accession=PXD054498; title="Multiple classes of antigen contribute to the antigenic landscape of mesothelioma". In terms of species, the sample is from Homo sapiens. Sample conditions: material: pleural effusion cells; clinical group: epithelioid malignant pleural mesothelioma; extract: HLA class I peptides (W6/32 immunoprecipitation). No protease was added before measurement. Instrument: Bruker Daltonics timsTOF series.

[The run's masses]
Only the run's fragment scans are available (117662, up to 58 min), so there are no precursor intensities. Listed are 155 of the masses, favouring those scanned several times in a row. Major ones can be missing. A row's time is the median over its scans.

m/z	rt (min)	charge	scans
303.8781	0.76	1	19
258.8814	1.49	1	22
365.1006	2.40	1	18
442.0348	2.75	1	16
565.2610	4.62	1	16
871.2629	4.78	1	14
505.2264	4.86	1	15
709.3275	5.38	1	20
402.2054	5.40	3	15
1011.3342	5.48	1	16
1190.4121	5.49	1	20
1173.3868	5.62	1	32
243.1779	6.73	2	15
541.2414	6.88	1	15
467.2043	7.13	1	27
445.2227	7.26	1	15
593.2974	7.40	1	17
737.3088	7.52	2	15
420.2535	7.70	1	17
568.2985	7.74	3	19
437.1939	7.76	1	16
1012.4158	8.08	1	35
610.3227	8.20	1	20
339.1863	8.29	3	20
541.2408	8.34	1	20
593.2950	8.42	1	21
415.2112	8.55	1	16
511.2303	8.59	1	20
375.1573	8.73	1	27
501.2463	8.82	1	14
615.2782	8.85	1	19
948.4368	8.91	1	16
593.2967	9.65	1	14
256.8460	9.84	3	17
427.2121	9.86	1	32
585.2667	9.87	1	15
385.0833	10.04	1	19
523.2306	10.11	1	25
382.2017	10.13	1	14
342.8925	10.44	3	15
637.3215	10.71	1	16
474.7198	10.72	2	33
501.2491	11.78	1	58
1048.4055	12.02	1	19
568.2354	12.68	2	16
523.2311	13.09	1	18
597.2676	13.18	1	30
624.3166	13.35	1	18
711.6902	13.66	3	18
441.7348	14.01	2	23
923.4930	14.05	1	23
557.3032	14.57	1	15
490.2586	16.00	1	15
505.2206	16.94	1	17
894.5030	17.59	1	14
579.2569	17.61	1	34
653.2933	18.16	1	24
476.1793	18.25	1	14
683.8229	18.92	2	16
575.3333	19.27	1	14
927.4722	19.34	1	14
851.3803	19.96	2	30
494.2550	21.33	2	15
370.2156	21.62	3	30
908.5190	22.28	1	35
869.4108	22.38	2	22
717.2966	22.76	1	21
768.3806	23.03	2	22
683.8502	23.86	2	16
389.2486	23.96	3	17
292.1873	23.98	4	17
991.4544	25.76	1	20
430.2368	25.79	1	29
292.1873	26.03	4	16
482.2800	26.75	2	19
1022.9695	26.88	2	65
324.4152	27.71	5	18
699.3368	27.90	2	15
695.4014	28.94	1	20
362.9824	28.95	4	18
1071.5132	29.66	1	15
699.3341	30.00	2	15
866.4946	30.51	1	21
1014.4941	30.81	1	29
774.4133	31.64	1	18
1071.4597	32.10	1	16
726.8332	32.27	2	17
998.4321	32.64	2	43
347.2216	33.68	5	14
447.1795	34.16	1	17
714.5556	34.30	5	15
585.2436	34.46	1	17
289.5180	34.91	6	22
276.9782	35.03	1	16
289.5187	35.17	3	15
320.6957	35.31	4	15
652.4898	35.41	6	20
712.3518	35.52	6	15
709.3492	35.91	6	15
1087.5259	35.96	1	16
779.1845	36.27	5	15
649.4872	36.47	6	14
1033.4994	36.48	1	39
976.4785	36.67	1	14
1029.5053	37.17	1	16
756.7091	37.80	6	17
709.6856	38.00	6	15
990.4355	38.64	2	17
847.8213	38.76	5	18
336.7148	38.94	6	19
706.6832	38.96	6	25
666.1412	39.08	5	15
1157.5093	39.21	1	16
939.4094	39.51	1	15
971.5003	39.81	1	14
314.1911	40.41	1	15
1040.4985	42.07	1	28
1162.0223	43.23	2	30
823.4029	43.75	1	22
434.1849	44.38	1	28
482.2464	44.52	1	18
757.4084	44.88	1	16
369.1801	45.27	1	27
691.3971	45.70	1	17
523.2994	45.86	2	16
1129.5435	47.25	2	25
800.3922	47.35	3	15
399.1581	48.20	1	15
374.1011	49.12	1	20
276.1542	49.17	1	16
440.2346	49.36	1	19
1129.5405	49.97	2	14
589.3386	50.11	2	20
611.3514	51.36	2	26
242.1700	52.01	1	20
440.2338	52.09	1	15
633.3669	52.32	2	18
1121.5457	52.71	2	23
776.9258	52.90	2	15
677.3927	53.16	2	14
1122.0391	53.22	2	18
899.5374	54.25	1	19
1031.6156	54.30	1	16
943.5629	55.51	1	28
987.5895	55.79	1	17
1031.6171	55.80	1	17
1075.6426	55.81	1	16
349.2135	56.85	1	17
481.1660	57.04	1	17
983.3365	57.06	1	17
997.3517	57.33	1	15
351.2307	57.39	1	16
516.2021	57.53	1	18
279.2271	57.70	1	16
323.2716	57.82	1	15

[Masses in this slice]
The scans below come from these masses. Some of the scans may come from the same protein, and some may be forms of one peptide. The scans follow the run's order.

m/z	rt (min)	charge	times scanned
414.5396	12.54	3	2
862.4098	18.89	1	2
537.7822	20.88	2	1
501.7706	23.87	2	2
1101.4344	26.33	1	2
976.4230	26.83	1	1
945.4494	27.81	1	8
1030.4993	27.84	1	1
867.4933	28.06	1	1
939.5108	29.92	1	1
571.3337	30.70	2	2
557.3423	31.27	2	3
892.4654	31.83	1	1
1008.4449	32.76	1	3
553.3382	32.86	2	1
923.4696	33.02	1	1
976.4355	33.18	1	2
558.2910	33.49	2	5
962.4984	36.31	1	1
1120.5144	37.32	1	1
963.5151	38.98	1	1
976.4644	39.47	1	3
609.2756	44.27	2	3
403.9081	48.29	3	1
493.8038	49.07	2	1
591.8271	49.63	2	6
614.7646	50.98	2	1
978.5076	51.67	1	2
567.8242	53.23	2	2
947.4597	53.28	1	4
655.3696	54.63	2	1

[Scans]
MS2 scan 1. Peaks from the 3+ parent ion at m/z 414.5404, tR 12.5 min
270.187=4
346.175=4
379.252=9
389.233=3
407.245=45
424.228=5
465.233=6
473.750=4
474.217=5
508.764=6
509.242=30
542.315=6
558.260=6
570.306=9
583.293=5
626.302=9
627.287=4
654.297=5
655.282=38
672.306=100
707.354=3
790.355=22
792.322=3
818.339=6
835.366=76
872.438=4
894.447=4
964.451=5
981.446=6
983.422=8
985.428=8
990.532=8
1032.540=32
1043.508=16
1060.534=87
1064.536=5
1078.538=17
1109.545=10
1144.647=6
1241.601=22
Peaks accounted for:
y4: 509.24
y5: 672.31
y6: 835.37
b2: 270.19
b3: 407.25
b4: 570.31
b7++: 473.75
b8: 1060.53
y5-NH3: 655.28
y6-NH3: 818.34
b3-H2O: 389.23
b6-NH3: 872.44
b7-NH3++: 465.23
b8-NH3: 1043.51
a3: 379.25
a4: 542.32
a8: 1032.54
precursor: 1241.60
Leading candidate: RLHYYRGNY, probability 99%
Source protein: ATP-binding cassette sub-family F member 1 (ABCF1, Q8NE71)

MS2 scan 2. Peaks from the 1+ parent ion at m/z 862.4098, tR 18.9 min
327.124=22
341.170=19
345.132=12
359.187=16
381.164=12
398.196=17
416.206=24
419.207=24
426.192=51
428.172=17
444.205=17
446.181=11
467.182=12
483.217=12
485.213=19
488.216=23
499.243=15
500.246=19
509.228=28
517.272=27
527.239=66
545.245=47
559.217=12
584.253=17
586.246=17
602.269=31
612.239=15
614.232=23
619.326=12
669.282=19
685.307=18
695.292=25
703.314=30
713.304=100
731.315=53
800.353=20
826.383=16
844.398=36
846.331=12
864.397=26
Peaks accounted for:
y4: 419.21
y6: 619.33
b4: 345.13
b5: 444.21
b6: 545.25
b7: 602.27
b8: 731.32
y5-H2O: 500.25
b4-H2O: 327.12
b5-H2O: 426.19
b6-H2O: 527.24
b7-H2O: 584.25
b8-H2O: 713.30
a5: 416.21
a8: 703.31
precursor-H2O: 844.40
int GTVT: 359.19
Leading candidate: GEGTVTGEL, probability 95%
Source protein: E3 ubiquitin-protein ligase HECTD1 (HECTD1, Q9ULT8)

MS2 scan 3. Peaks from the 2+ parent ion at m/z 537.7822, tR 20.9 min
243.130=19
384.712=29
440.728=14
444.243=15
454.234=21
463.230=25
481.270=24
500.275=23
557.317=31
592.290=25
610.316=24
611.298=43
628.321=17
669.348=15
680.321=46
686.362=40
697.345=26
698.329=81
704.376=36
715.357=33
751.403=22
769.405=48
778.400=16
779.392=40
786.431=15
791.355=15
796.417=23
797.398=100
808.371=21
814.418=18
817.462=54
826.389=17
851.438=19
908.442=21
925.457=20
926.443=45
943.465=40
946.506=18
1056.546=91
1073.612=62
Peaks accounted for:
y6: 704.38
y7: 817.46
y8: 946.51
b5: 628.32
b6: 715.36
b7: 814.42
b8: 943.47
y2-H2O: 243.13
y6-H2O: 686.36
b4-H2O: 481.27
b5-H2O: 610.32
b5-NH3: 611.30
b6-H2O: 697.35
b6-NH3: 698.33
b7-H2O: 796.42
b7-NH3: 797.40
b8-H2O: 925.46
b8-NH3: 926.44
b8-H2O++: 463.23
a7: 786.43
int KESV: 444.24
int EIKE: 500.28
Leading candidate: QEIKESVEL, probability 99%
Source protein: 26S proteasome regulatory subunit 4 (PSMC1, P62191)

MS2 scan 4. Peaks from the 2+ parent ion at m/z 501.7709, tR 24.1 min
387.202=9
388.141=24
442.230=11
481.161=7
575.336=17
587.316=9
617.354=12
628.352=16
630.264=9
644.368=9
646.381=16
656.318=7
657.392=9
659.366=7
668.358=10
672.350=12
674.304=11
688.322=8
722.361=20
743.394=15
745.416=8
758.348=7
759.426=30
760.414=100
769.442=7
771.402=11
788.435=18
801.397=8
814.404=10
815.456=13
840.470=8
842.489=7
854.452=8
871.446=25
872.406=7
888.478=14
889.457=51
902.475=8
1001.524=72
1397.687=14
Peaks accounted for:
y5: 575.34
y7: 760.41
y8: 889.46
b6: 630.26
b8: 871.45
y7-NH3: 743.39
int NASD: 388.14
Leading candidate: LENASDIKL, probability 99%
Source protein: ATP-binding cassette sub-family F member 1 (ABCF1, Q8NE71)

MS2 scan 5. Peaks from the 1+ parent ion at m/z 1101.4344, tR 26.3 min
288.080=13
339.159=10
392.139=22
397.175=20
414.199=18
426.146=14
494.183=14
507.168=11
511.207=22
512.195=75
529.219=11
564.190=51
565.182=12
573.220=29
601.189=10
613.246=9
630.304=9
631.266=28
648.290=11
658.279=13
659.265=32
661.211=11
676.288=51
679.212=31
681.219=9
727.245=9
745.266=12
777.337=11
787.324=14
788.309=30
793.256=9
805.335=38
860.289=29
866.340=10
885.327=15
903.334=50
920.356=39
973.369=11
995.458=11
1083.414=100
Peaks accounted for:
y3: 426.15
y4: 573.22
y6: 745.27
y7: 860.29
y8: 973.37
b4: 414.20
b5: 529.22
b6: 676.29
b7: 805.34
b8: 920.36
y6-H2O: 727.25
b4-NH3: 397.18
b5-H2O: 511.21
b5-NH3: 512.20
b6-H2O: 658.28
b6-NH3: 659.27
b7-H2O: 787.32
b7-NH3: 788.31
b8-NH3: 903.33
a6: 648.29
a7: 777.34
precursor-H2O: 1083.41
int DGD: 288.08
int DFE: 392.14
int DFED: 507.17
Leading candidate: QIDGDFEDY, probability 99%
Source protein: ATP-binding cassette sub-family F member 1 (ABCF1, Q8NE71)

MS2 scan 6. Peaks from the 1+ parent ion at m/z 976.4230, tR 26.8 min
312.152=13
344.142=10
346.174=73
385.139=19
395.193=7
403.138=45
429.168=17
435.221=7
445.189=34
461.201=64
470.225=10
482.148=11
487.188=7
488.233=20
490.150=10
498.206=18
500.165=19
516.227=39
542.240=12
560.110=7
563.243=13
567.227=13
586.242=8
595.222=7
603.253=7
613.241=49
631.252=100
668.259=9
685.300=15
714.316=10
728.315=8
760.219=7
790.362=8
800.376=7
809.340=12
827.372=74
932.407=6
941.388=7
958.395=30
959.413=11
Peaks accounted for:
y3: 346.17
y4: 461.20
y7: 790.36
b4: 403.14
b5: 516.23
b6: 631.25
b7: 728.32
b8: 827.37
b4-H2O: 385.14
b5-H2O: 498.21
b6-H2O: 613.24
a5: 488.23
a6: 603.25
precursor-H2O: 958.40
precursor-NH3: 959.41
int DPV: 312.15
int DID: 344.14
int TDID: 445.19
Leading candidate: GETDIDPVM, probability 99%
Source protein: Endoribonuclease Dicer (DICER1, Q9UPY3)

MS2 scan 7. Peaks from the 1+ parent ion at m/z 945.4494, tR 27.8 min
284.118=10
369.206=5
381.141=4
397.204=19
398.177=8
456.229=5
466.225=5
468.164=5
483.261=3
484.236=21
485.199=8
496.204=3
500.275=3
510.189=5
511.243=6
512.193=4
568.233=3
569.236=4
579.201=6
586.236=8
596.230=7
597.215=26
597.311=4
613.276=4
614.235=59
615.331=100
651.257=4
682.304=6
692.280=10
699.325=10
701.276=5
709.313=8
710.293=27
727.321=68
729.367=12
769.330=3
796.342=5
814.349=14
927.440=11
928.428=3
Peaks accounted for:
y6: 615.33
y7: 729.37
b5: 485.20
b6: 614.24
b7: 727.32
b8: 814.35
y5-H2O: 500.28
y6-H2O: 597.31
b5-NH3: 468.16
b6-H2O: 596.23
b6-NH3: 597.22
b7-H2O: 709.31
b7-NH3: 710.29
b8-H2O: 796.34
a6: 586.24
a7: 699.33
precursor-H2O: 927.44
precursor-NH3: 928.43
int PGE: 284.12
int PGEI: 397.20
int PGEIS: 484.24
Leading candidate: SENPGEISL, probability 99%
Source protein: Sorting nexin-18 (SNX18, Q96RF0)

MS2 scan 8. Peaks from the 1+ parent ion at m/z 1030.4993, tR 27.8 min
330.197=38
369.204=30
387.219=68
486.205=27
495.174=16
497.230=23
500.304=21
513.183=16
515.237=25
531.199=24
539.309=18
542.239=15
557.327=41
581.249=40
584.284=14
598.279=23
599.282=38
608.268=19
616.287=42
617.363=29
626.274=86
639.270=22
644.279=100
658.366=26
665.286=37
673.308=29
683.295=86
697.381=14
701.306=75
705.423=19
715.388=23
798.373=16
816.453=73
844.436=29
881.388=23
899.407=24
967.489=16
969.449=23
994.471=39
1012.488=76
Peaks accounted for:
y3: 330.20
y4: 387.22
y5: 500.30
y6: 557.33
y7: 658.37
y8: 715.39
y9: 844.44
b6: 531.20
b7: 644.28
b8: 701.31
b9: 798.37
b10: 899.41
y4-H2O: 369.20
y6-H2O: 539.31
y8-H2O: 697.38
b6-H2O: 513.18
b7-H2O: 626.27
b8-H2O: 683.30
b10-H2O: 881.39
a7: 616.29
a8: 673.31
precursor-H2O: 1012.49
Leading candidate: GEEGTGLGPTL, probability 99%
Source protein: E3 ubiquitin-protein ligase HECTD1 (HECTD1, Q9ULT8)

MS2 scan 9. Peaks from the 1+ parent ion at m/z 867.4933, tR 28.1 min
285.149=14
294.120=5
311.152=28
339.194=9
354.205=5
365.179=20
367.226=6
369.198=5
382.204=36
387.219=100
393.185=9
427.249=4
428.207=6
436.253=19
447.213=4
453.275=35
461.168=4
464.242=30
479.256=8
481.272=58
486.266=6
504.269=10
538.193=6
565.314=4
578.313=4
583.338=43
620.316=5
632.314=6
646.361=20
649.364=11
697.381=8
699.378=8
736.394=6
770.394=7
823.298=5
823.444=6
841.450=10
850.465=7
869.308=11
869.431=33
Peaks accounted for:
y4: 387.22
y6: 583.34
y7: 697.38
b3: 285.15
b4: 382.20
b5: 481.27
b7: 649.36
b8: 736.39
b4-NH3: 365.18
b5-NH3: 464.24
a4: 354.21
a5: 453.28
precursor-NH3: 850.47
Leading candidate: VANPVPASL, probability 99%
Source protein: BCL-6 corepressor-like protein 1 (BCORL1, Q5H9F3)

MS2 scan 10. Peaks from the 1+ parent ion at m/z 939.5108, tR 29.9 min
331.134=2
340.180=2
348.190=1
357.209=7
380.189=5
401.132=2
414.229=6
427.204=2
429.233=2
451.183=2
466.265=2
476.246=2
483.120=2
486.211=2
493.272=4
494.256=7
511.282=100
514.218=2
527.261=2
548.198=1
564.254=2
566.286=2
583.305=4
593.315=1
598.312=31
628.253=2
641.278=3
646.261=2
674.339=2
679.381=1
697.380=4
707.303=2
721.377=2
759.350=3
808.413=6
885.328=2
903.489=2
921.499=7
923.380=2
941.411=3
Peaks accounted for:
y3: 357.21
y4: 414.23
y5: 511.28
y6: 598.31
y7: 697.38
b4: 429.23
b6: 583.31
b8: 808.41
y5-NH3: 494.26
precursor-H2O: 921.50
int PGPQ: 380.19
Leading candidate: LEVSPGPQL, probability 99%
Source protein: Protein PML (PML, P29590)

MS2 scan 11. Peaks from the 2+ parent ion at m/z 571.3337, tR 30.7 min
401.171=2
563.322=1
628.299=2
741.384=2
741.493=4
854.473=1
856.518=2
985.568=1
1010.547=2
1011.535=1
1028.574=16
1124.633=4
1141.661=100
Peaks accounted for:
y6: 741.49
y7: 856.52
y8: 985.57
b3: 401.17
b5: 628.30
b6: 741.38
b7: 854.47
b8: 1010.55
precursor: 1141.66
b8 isotope: 1011.54
Leading candidate: REDQVILRL, probability 90%
Source protein: Epithelial splicing regulatory protein 2 (ESRP2, Q9H6T0)

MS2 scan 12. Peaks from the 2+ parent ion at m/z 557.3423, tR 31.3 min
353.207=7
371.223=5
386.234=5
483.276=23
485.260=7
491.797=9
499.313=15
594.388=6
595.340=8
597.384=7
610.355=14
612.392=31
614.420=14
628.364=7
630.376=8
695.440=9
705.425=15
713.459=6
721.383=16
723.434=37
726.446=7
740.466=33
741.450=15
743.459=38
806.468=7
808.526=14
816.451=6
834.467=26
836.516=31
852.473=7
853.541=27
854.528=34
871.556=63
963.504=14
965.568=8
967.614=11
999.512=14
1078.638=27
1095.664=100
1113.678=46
Peaks accounted for: none made
Leading candidate: none found

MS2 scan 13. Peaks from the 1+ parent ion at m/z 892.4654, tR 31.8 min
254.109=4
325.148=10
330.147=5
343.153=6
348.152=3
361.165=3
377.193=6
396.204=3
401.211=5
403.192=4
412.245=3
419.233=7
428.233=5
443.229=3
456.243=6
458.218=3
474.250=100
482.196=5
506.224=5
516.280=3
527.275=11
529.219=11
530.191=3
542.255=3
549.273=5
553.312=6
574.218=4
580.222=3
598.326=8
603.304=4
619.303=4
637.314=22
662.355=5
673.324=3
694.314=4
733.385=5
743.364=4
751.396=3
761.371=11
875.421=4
Peaks accounted for:
y4: 377.19
y5: 474.25
y6: 637.31
b4: 419.23
b5: 516.28
b6: 603.30
b8: 761.37
y5-H2O: 456.24
y6-H2O: 619.30
b4-H2O: 401.21
b8-H2O: 743.36
a8: 733.39
precursor-NH3: 875.42
int PSSA: 343.15
int YPS: 348.15
Leading candidate: AALYPSSAL, probability 99%
Source protein: Epithelial splicing regulatory protein 2 (ESRP2, Q9H6T0)

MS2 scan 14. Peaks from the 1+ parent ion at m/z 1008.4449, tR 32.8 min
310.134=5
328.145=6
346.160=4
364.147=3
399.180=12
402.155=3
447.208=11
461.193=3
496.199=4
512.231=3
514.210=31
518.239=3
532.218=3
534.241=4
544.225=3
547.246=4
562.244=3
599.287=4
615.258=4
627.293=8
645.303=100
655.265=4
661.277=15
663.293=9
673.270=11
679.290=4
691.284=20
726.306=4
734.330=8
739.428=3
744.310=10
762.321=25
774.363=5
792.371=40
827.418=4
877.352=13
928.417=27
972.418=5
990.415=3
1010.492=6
Peaks accounted for:
y4: 447.21
y6: 645.30
y7: 792.37
b3: 364.15
b4: 461.19
b5: 562.24
b6: 691.28
b7: 762.32
b8: 877.35
y6-H2O: 627.29
y7-H2O: 774.36
b5-H2O: 544.23
b6-H2O: 673.27
b7-H2O: 744.31
a6: 663.29
a7: 734.33
precursor-H2O: 990.42
int PTE-H2O: 310.13
int PTE: 328.15
int PTEA: 399.18
int PTEAD: 514.21
Leading candidate: SEFPTEADL, probability 99%
Source protein: Amyloid beta precursor like protein 2 (APLP2, Q06481)

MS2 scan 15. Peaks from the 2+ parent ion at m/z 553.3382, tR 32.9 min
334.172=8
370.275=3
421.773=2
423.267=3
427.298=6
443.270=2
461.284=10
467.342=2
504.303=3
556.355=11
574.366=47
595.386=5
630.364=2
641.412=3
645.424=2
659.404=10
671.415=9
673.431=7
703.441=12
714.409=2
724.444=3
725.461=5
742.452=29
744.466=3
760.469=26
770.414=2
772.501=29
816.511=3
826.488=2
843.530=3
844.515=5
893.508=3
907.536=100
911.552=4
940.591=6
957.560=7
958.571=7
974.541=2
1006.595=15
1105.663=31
Peaks accounted for:
y3: 334.17
y6: 703.44
y7: 760.47
y8: 907.54
y9: 1006.60
b6: 659.40
b7: 772.50
b9: 940.59
b6-H2O: 641.41
precursor: 1105.66
int KKL: 370.28
int GKKL: 427.30
int FGKK: 461.28
Leading candidate: VVFGKKLPAF, probability 99%
Source protein: E3 ubiquitin-protein ligase ZNF598 (ZNF598, Q86UK7)

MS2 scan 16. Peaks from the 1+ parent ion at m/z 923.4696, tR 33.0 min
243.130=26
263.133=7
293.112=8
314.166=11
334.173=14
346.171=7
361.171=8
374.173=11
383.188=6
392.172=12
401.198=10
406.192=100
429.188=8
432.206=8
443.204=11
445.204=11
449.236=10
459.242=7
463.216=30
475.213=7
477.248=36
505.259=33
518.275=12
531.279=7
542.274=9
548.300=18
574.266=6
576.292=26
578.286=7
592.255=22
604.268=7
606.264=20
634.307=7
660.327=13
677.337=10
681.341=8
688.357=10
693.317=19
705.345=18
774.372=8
Peaks accounted for:
y5: 518.28
y6: 681.34
b2: 243.13
b3: 406.19
b4: 505.26
b5: 576.29
b6: 705.35
y4-H2O: 401.20
a5: 548.30
a6: 677.34
int YVA: 334.17
int EYV: 392.17
int EYVA: 463.22
Leading candidate: LEYVAESL, probability 95%
Source protein: Microtubule-associated protein 1S (MAP1S, Q66K74)

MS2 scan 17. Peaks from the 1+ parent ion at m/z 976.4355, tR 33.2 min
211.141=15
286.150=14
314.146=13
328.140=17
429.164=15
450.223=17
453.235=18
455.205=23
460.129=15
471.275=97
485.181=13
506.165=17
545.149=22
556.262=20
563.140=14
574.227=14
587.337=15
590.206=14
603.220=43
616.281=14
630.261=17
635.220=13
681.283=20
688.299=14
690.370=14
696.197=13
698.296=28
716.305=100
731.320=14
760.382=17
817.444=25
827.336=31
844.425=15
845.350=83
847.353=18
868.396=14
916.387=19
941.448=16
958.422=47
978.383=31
Peaks accounted for:
y4: 471.28
y7: 760.38
b5: 506.17
b6: 603.22
b7: 716.31
b8: 845.35
b7-H2O: 698.30
b8-H2O: 827.34
precursor-H2O: 958.42
int PL: 211.14
int DPLE: 455.21
Leading candidate: SESSDPLEL, probability 95%
Source protein: Leukocyte immunoglobulin-like receptor subfamily B member 1 (LILRB1, Q8NHL6) (or a close relative)

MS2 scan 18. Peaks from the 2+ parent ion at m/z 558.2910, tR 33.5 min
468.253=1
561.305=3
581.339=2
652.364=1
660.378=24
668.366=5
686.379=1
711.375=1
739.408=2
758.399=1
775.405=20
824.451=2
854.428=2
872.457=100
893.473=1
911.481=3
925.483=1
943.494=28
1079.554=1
Peaks accounted for:
y4: 561.31
y5: 660.38
y6: 775.41
y7: 872.46
y8: 943.49
b7: 711.38
b8: 824.45
b9: 911.48
y8-H2O: 925.48
b9-H2O: 893.47
int PDVR: 468.25
int PDVRI: 581.34
int PDVRIS: 668.37
Leading candidate: ATAPDVRISW, probability 99%
Source protein: Paired immunoglobulin-like type 2 receptor alpha (PILRA, Q9UKJ1)

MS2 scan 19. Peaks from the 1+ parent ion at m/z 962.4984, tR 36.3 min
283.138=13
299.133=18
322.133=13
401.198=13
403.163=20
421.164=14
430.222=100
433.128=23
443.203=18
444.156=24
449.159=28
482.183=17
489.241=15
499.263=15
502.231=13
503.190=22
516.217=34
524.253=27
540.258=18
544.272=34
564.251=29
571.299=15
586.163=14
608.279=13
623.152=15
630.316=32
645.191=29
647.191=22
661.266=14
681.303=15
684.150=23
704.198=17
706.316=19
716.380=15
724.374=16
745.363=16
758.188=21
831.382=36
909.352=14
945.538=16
Peaks accounted for:
y4: 430.22
y5: 544.27
b6: 630.32
b8: 831.38
int ANP: 283.14
int PNS: 299.13
Leading candidate: FSIANPNSL, probability 85%
Source protein: Rho-related BTB domain-containing protein 1 (RHOBTB1, O94844) (or a close relative)

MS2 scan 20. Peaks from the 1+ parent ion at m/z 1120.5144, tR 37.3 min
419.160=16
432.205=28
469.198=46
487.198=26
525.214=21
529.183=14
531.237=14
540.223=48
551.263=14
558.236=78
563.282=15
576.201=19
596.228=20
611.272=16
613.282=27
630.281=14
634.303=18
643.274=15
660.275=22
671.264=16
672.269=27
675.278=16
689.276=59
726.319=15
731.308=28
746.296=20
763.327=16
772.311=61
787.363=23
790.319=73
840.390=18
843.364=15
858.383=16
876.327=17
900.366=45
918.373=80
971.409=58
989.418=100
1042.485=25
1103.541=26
Peaks accounted for:
y5: 563.28
b4: 487.20
b5: 558.24
b6: 689.28
b7: 790.32
b8: 918.37
b9: 989.42
b5-H2O: 540.22
b6-H2O: 671.26
b7-H2O: 772.31
b8-H2O: 900.37
b9-H2O: 971.41
int DAMT: 419.16
Leading candidate: EELDAMTQAL, probability 99%
Source protein: Protein PML (PML, P29590)

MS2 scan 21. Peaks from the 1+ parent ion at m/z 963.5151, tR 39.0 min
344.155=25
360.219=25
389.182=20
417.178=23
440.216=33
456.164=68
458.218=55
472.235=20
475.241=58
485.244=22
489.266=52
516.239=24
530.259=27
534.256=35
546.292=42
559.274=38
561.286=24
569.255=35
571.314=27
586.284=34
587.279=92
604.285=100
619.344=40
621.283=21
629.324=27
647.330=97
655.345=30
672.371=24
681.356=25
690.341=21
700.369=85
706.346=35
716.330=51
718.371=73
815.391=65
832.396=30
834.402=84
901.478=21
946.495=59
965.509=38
Peaks accounted for:
y5: 475.24
y6: 604.29
b3: 360.22
b4: 489.27
b5: 546.29
b6: 647.33
b7: 718.37
b8: 832.40
y5-NH3: 458.22
y6-H2O: 586.28
y6-NH3: 587.28
b6-H2O: 629.32
b7-H2O: 700.37
b8-NH3: 815.39
a6: 619.34
precursor-NH3: 946.50
int GTAN: 344.16
Leading candidate: FVIEGTANL, probability 99%
Source protein: Mediator of RNA polymerase II transcription subunit 25 (MED25, Q71SY5)

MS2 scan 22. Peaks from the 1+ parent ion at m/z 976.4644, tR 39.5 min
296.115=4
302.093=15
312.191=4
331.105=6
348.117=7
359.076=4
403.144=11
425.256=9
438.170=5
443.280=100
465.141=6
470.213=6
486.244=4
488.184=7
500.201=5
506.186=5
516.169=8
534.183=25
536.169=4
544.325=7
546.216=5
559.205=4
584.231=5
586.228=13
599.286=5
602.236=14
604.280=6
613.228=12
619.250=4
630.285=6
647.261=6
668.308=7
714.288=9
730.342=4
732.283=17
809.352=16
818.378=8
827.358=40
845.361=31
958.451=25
Peaks accounted for:
y4: 443.28
y5: 544.33
b3: 302.09
b5: 534.18
b7: 732.28
b8: 845.36
b5-H2O: 516.17
b6-H2O: 613.23
b8-H2O: 827.36
a5: 506.19
precursor-H2O: 958.45
int PTL: 312.19
int DMT: 348.12
Leading candidate: GEDMTPTLL, probability 75%; or EDGMTPTLL, probability 20%
Source protein: Negative elongation factor E (NELFE, P18615), if the peptide is right

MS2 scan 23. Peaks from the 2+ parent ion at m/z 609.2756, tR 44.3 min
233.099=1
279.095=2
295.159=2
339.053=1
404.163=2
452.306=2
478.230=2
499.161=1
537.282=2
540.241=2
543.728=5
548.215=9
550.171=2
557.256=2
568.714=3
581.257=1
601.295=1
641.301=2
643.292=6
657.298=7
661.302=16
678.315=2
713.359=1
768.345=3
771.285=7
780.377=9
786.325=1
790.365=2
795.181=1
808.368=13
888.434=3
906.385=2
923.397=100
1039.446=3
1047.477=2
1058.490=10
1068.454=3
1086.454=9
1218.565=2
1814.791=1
Peaks accounted for:
y2: 295.16
y4: 557.26
b3: 404.16
b5: 548.22
b6: 661.30
b7: 808.37
b8: 923.40
b9: 1086.45
b9++: 543.73
b6-H2O: 643.29
b7-H2O: 790.37
b9-H2O: 1068.45
a7: 780.38
int DY: 279.10
Leading candidate: HEHGSLFDYL, probability 99%
Source protein: TGF-beta receptor type-1 (TGFBR1, P36897) (or a close relative)

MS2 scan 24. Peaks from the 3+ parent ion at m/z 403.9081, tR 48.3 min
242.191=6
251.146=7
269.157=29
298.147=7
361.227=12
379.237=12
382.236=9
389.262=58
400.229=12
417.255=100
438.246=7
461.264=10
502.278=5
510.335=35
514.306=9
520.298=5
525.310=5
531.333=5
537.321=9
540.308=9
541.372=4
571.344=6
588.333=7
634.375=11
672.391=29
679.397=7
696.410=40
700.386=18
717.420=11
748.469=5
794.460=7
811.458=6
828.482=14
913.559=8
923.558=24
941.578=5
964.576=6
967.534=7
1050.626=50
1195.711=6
Peaks accounted for:
y2: 269.16
y3: 382.24
y4: 510.34
y5: 696.41
b3: 417.26
b4: 514.31
b5: 700.39
b6: 828.48
b7: 941.58
y2-H2O: 251.15
y5-NH3: 679.40
b3-NH3: 400.23
b6-NH3: 811.46
b7-H2O: 923.56
a2: 242.19
a3: 389.26
a5: 672.39
a7: 913.56
int KLH: 379.24
int PWKL: 525.31
Leading candidate: RLFPWKLHI, probability 99%
Source protein: Neutrophil cytosol factor 4 (NCF4, Q15080)

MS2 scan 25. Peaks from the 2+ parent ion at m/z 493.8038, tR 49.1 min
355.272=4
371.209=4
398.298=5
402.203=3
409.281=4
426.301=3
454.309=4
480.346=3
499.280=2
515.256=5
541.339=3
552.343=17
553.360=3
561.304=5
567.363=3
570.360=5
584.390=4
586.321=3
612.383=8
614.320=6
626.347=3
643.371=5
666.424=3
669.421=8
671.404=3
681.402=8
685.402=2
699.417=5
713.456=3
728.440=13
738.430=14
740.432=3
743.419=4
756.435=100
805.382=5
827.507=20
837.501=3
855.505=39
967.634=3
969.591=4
Peaks accounted for:
y5: 561.30
b3: 355.27
b4: 426.30
b5: 612.38
b6: 699.42
b7: 756.44
b8: 855.51
y6-H2O: 614.32
b4-NH3: 409.28
b6-H2O: 681.40
b7-H2O: 738.43
b8-H2O: 837.50
a5: 584.39
a7: 728.44
a8: 827.51
int LAW: 371.21
Leading candidate: KLLAWSGVL, probability 99%
Source protein: Mediator of RNA polymerase II transcription subunit 25 (MED25, Q71SY5) (or a close relative)

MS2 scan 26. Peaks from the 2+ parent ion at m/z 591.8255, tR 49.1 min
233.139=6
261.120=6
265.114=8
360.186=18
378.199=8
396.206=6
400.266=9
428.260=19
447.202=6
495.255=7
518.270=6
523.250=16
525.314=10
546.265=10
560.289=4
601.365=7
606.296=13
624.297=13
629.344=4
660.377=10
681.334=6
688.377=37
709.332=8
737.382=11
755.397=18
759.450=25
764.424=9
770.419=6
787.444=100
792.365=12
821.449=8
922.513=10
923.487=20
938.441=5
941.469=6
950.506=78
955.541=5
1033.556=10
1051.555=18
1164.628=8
Peaks accounted for:
y3: 396.21
y6: 755.40
y7: 941.47
b3: 428.26
b4: 525.31
b5: 688.38
b6: 787.44
b7: 950.51
b8: 1051.56
y3-H2O: 378.20
y6-H2O: 737.38
b6-NH3: 770.42
a3: 400.27
a5: 660.38
a6: 759.45
a7: 922.51
int PY: 261.12
int YT: 265.11
int PYV: 360.19
int WPY: 447.20
int PYVY: 523.25
int WPYV: 546.27
int IWPY: 560.29
int PYVYT: 624.30
Leading candidate: KIWPYVYTL, probability 99%
Source protein: Adenylate kinase 4, mitochondrial (AK4, P27144)

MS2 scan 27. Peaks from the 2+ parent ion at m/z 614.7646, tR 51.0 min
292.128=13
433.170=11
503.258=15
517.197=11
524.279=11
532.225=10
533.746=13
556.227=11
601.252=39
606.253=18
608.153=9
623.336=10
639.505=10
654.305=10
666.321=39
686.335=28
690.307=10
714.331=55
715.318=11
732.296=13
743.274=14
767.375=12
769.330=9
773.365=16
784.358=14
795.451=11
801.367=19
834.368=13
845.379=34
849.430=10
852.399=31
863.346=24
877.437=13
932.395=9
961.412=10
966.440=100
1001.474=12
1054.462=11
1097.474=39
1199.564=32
Peaks accounted for:
y4: 503.26
y5: 666.32
y6: 852.40
y7: 966.44
y8: 1097.47
b8++: 532.23
precursor-NH3++: 606.25
int NWYH: 601.25
Leading candidate: MMNWYHISF, probability 99%
Source protein: Beta-mannosidase (MANBA, O00462)

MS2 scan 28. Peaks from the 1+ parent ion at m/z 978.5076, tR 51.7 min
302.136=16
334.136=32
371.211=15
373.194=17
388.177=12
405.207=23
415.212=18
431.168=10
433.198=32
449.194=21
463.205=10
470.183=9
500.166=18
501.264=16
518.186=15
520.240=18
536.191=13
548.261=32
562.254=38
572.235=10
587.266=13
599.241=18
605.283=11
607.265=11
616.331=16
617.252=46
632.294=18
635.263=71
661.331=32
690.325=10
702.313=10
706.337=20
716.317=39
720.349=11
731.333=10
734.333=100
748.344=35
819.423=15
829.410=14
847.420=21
Peaks accounted for:
b3: 334.14
b4: 433.20
b5: 520.24
b6: 635.26
b7: 734.33
b8: 847.42
b6-H2O: 617.25
b7-H2O: 716.32
b8-H2O: 829.41
a4: 405.21
a6: 607.27
a7: 706.34
a8: 819.42
int VSD: 302.14
int SDVL: 415.21
int FVSD: 449.19
Leading candidate: GEFVSDVLL, probability 98%
Source protein: Amyloid beta precursor like protein 2 (APLP2, Q06481)

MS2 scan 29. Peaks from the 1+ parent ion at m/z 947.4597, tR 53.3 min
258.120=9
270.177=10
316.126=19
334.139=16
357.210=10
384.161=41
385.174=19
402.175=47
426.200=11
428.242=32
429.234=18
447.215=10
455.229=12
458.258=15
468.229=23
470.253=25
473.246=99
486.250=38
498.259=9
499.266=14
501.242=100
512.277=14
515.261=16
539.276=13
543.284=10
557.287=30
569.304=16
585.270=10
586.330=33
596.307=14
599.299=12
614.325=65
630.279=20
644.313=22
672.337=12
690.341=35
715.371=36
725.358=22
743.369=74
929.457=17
Peaks accounted for:
y2: 334.14
y3: 447.22
y6: 690.34
b2: 258.12
b4: 402.18
b5: 501.24
b6: 614.33
b7: 743.37
y2-H2O: 316.13
y6-H2O: 672.34
b4-H2O: 384.16
b6-H2O: 596.31
b7-H2O: 725.36
a5: 473.25
a6: 586.33
a7: 715.37
precursor-H2O: 929.46
int GVL: 270.18
int SGVL: 357.21
Leading candidate: AWSGVLEW, probability 95%
Source protein: Mediator of RNA polymerase II transcription subunit 25 (MED25, Q71SY5) (or a close relative)

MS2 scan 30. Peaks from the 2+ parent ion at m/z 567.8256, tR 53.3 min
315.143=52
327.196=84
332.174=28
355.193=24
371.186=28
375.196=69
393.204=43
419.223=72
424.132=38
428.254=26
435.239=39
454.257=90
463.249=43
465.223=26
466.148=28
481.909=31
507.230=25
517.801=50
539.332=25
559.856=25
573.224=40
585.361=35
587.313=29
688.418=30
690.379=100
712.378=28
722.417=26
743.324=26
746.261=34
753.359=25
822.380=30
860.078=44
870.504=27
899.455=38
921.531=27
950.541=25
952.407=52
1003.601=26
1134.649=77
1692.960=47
Peaks accounted for: none made
Leading candidate: unknown

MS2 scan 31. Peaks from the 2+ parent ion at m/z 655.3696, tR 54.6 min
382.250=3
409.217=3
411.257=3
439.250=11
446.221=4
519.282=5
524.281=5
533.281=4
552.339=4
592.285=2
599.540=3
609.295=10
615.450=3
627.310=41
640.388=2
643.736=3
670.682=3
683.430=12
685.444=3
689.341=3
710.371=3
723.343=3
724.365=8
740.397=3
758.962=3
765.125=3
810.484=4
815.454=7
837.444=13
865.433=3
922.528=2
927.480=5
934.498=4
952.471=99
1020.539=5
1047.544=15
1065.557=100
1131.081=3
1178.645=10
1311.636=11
Peaks accounted for:
y6: 683.43
b5: 627.31
b6: 724.37
b7: 837.44
b8: 952.47
b9: 1065.56
b9++: 533.28
b10: 1178.65
b5-H2O: 609.30
b9-H2O: 1047.54
b9-H2O++: 524.28
int PLDL: 439.25
int PLDLL: 552.34
Leading candidate: KTFSYPLDLLL, probability 95%
Source protein: Trafficking protein particle complex subunit 4 (TRAPPC4, Q9Y296)

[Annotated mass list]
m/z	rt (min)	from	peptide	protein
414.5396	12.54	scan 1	RLHYYRGNY	ABCF1
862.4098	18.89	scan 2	GEGTVTGEL	HECTD1
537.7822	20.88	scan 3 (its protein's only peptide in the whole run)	QEIKESVEL	PSMC1 (rests on one peptide)
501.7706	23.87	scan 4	LENASDIKL	ABCF1
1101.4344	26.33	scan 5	QIDGDFEDY	ABCF1
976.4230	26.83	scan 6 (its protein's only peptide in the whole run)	GETDIDPVM	DICER1 (rests on one peptide)
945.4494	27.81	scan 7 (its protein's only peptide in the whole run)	SENPGEISL	SNX18 (rests on one peptide)
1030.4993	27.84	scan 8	GEEGTGLGPTL	HECTD1
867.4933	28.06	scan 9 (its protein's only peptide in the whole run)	VANPVPASL	BCORL1 (rests on one peptide)
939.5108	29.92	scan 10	LEVSPGPQL	PML
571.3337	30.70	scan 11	REDQVILRL	ESRP2
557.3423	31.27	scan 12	unlabelled	-
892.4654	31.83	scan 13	AALYPSSAL	ESRP2
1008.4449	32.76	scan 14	SEFPTEADL	APLP2
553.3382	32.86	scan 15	VVFGKKLPAF	ZNF598
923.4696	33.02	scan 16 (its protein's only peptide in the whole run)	LEYVAESL	MAP1S (rests on one peptide)
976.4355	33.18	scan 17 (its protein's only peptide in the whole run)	SESSDPLEL	LILRB1 (or a close relative) (rests on one peptide)
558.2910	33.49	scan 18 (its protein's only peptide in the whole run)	ATAPDVRISW	PILRA (rests on one peptide)
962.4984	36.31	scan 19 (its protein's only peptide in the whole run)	FSIANPNSL	RHOBTB1 (or a close relative) (rests on one peptide)
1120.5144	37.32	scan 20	EELDAMTQAL	PML
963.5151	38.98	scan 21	FVIEGTANL	MED25
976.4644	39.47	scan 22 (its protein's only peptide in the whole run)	GEDMTPTLL (uncertain)	NELFE, if the peptide is right (rests on one peptide)
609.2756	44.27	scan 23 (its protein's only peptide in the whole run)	HEHGSLFDYL	TGFBR1 (or a close relative) (rests on one peptide)
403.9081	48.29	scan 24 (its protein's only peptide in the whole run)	RLFPWKLHI	NCF4 (rests on one peptide)
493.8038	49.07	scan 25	KLLAWSGVL	MED25 (or a close relative)
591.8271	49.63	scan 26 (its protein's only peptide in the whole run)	KIWPYVYTL	AK4 (rests on one peptide)
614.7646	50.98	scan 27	MMNWYHISF	MANBA
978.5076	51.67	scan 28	GEFVSDVLL	APLP2
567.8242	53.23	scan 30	unlabelled	-
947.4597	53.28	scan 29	AWSGVLEW	MED25 (or a close relative)
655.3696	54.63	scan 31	KTFSYPLDLLL	TRAPPC4

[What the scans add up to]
- Scans 1, 4 and 5: 3 peptides of ATP-binding cassette sub-family F member 1 (ABCF1, Q8NE71). These scans cover residues 298-306, 525-533 and 819-827 of its 845 residues.
- Scans 2 and 8: 2 peptides of E3 ubiquitin-protein ligase HECTD1 (HECTD1, Q9ULT8). These scans cover residues 1297-1305 and 2165-2175 of its 2610 residues.
- Scans 10 and 20: 2 peptides of Protein PML (PML, P29590). These scans cover residues 238-247 and 757-765 of its 882 residues.
- Scans 11 and 13: 2 peptides of Epithelial splicing regulatory protein 2 (ESRP2, Q9H6T0). These scans cover residues 354-362 and 602-610 of its 727 residues.
- Scans 14 and 28: 2 peptides of Amyloid beta precursor like protein 2 (APLP2, Q06481). These scans cover residues 136-144 and 238-246 of its 763 residues.
- Scans 21, 25 and 29: 3 peptides of Mediator of RNA polymerase II transcription subunit 25 (MED25, Q71SY5). These scans cover residues 20-28 and 398-408 of its 747 residues. 2 of the peptides could also come from a close relative.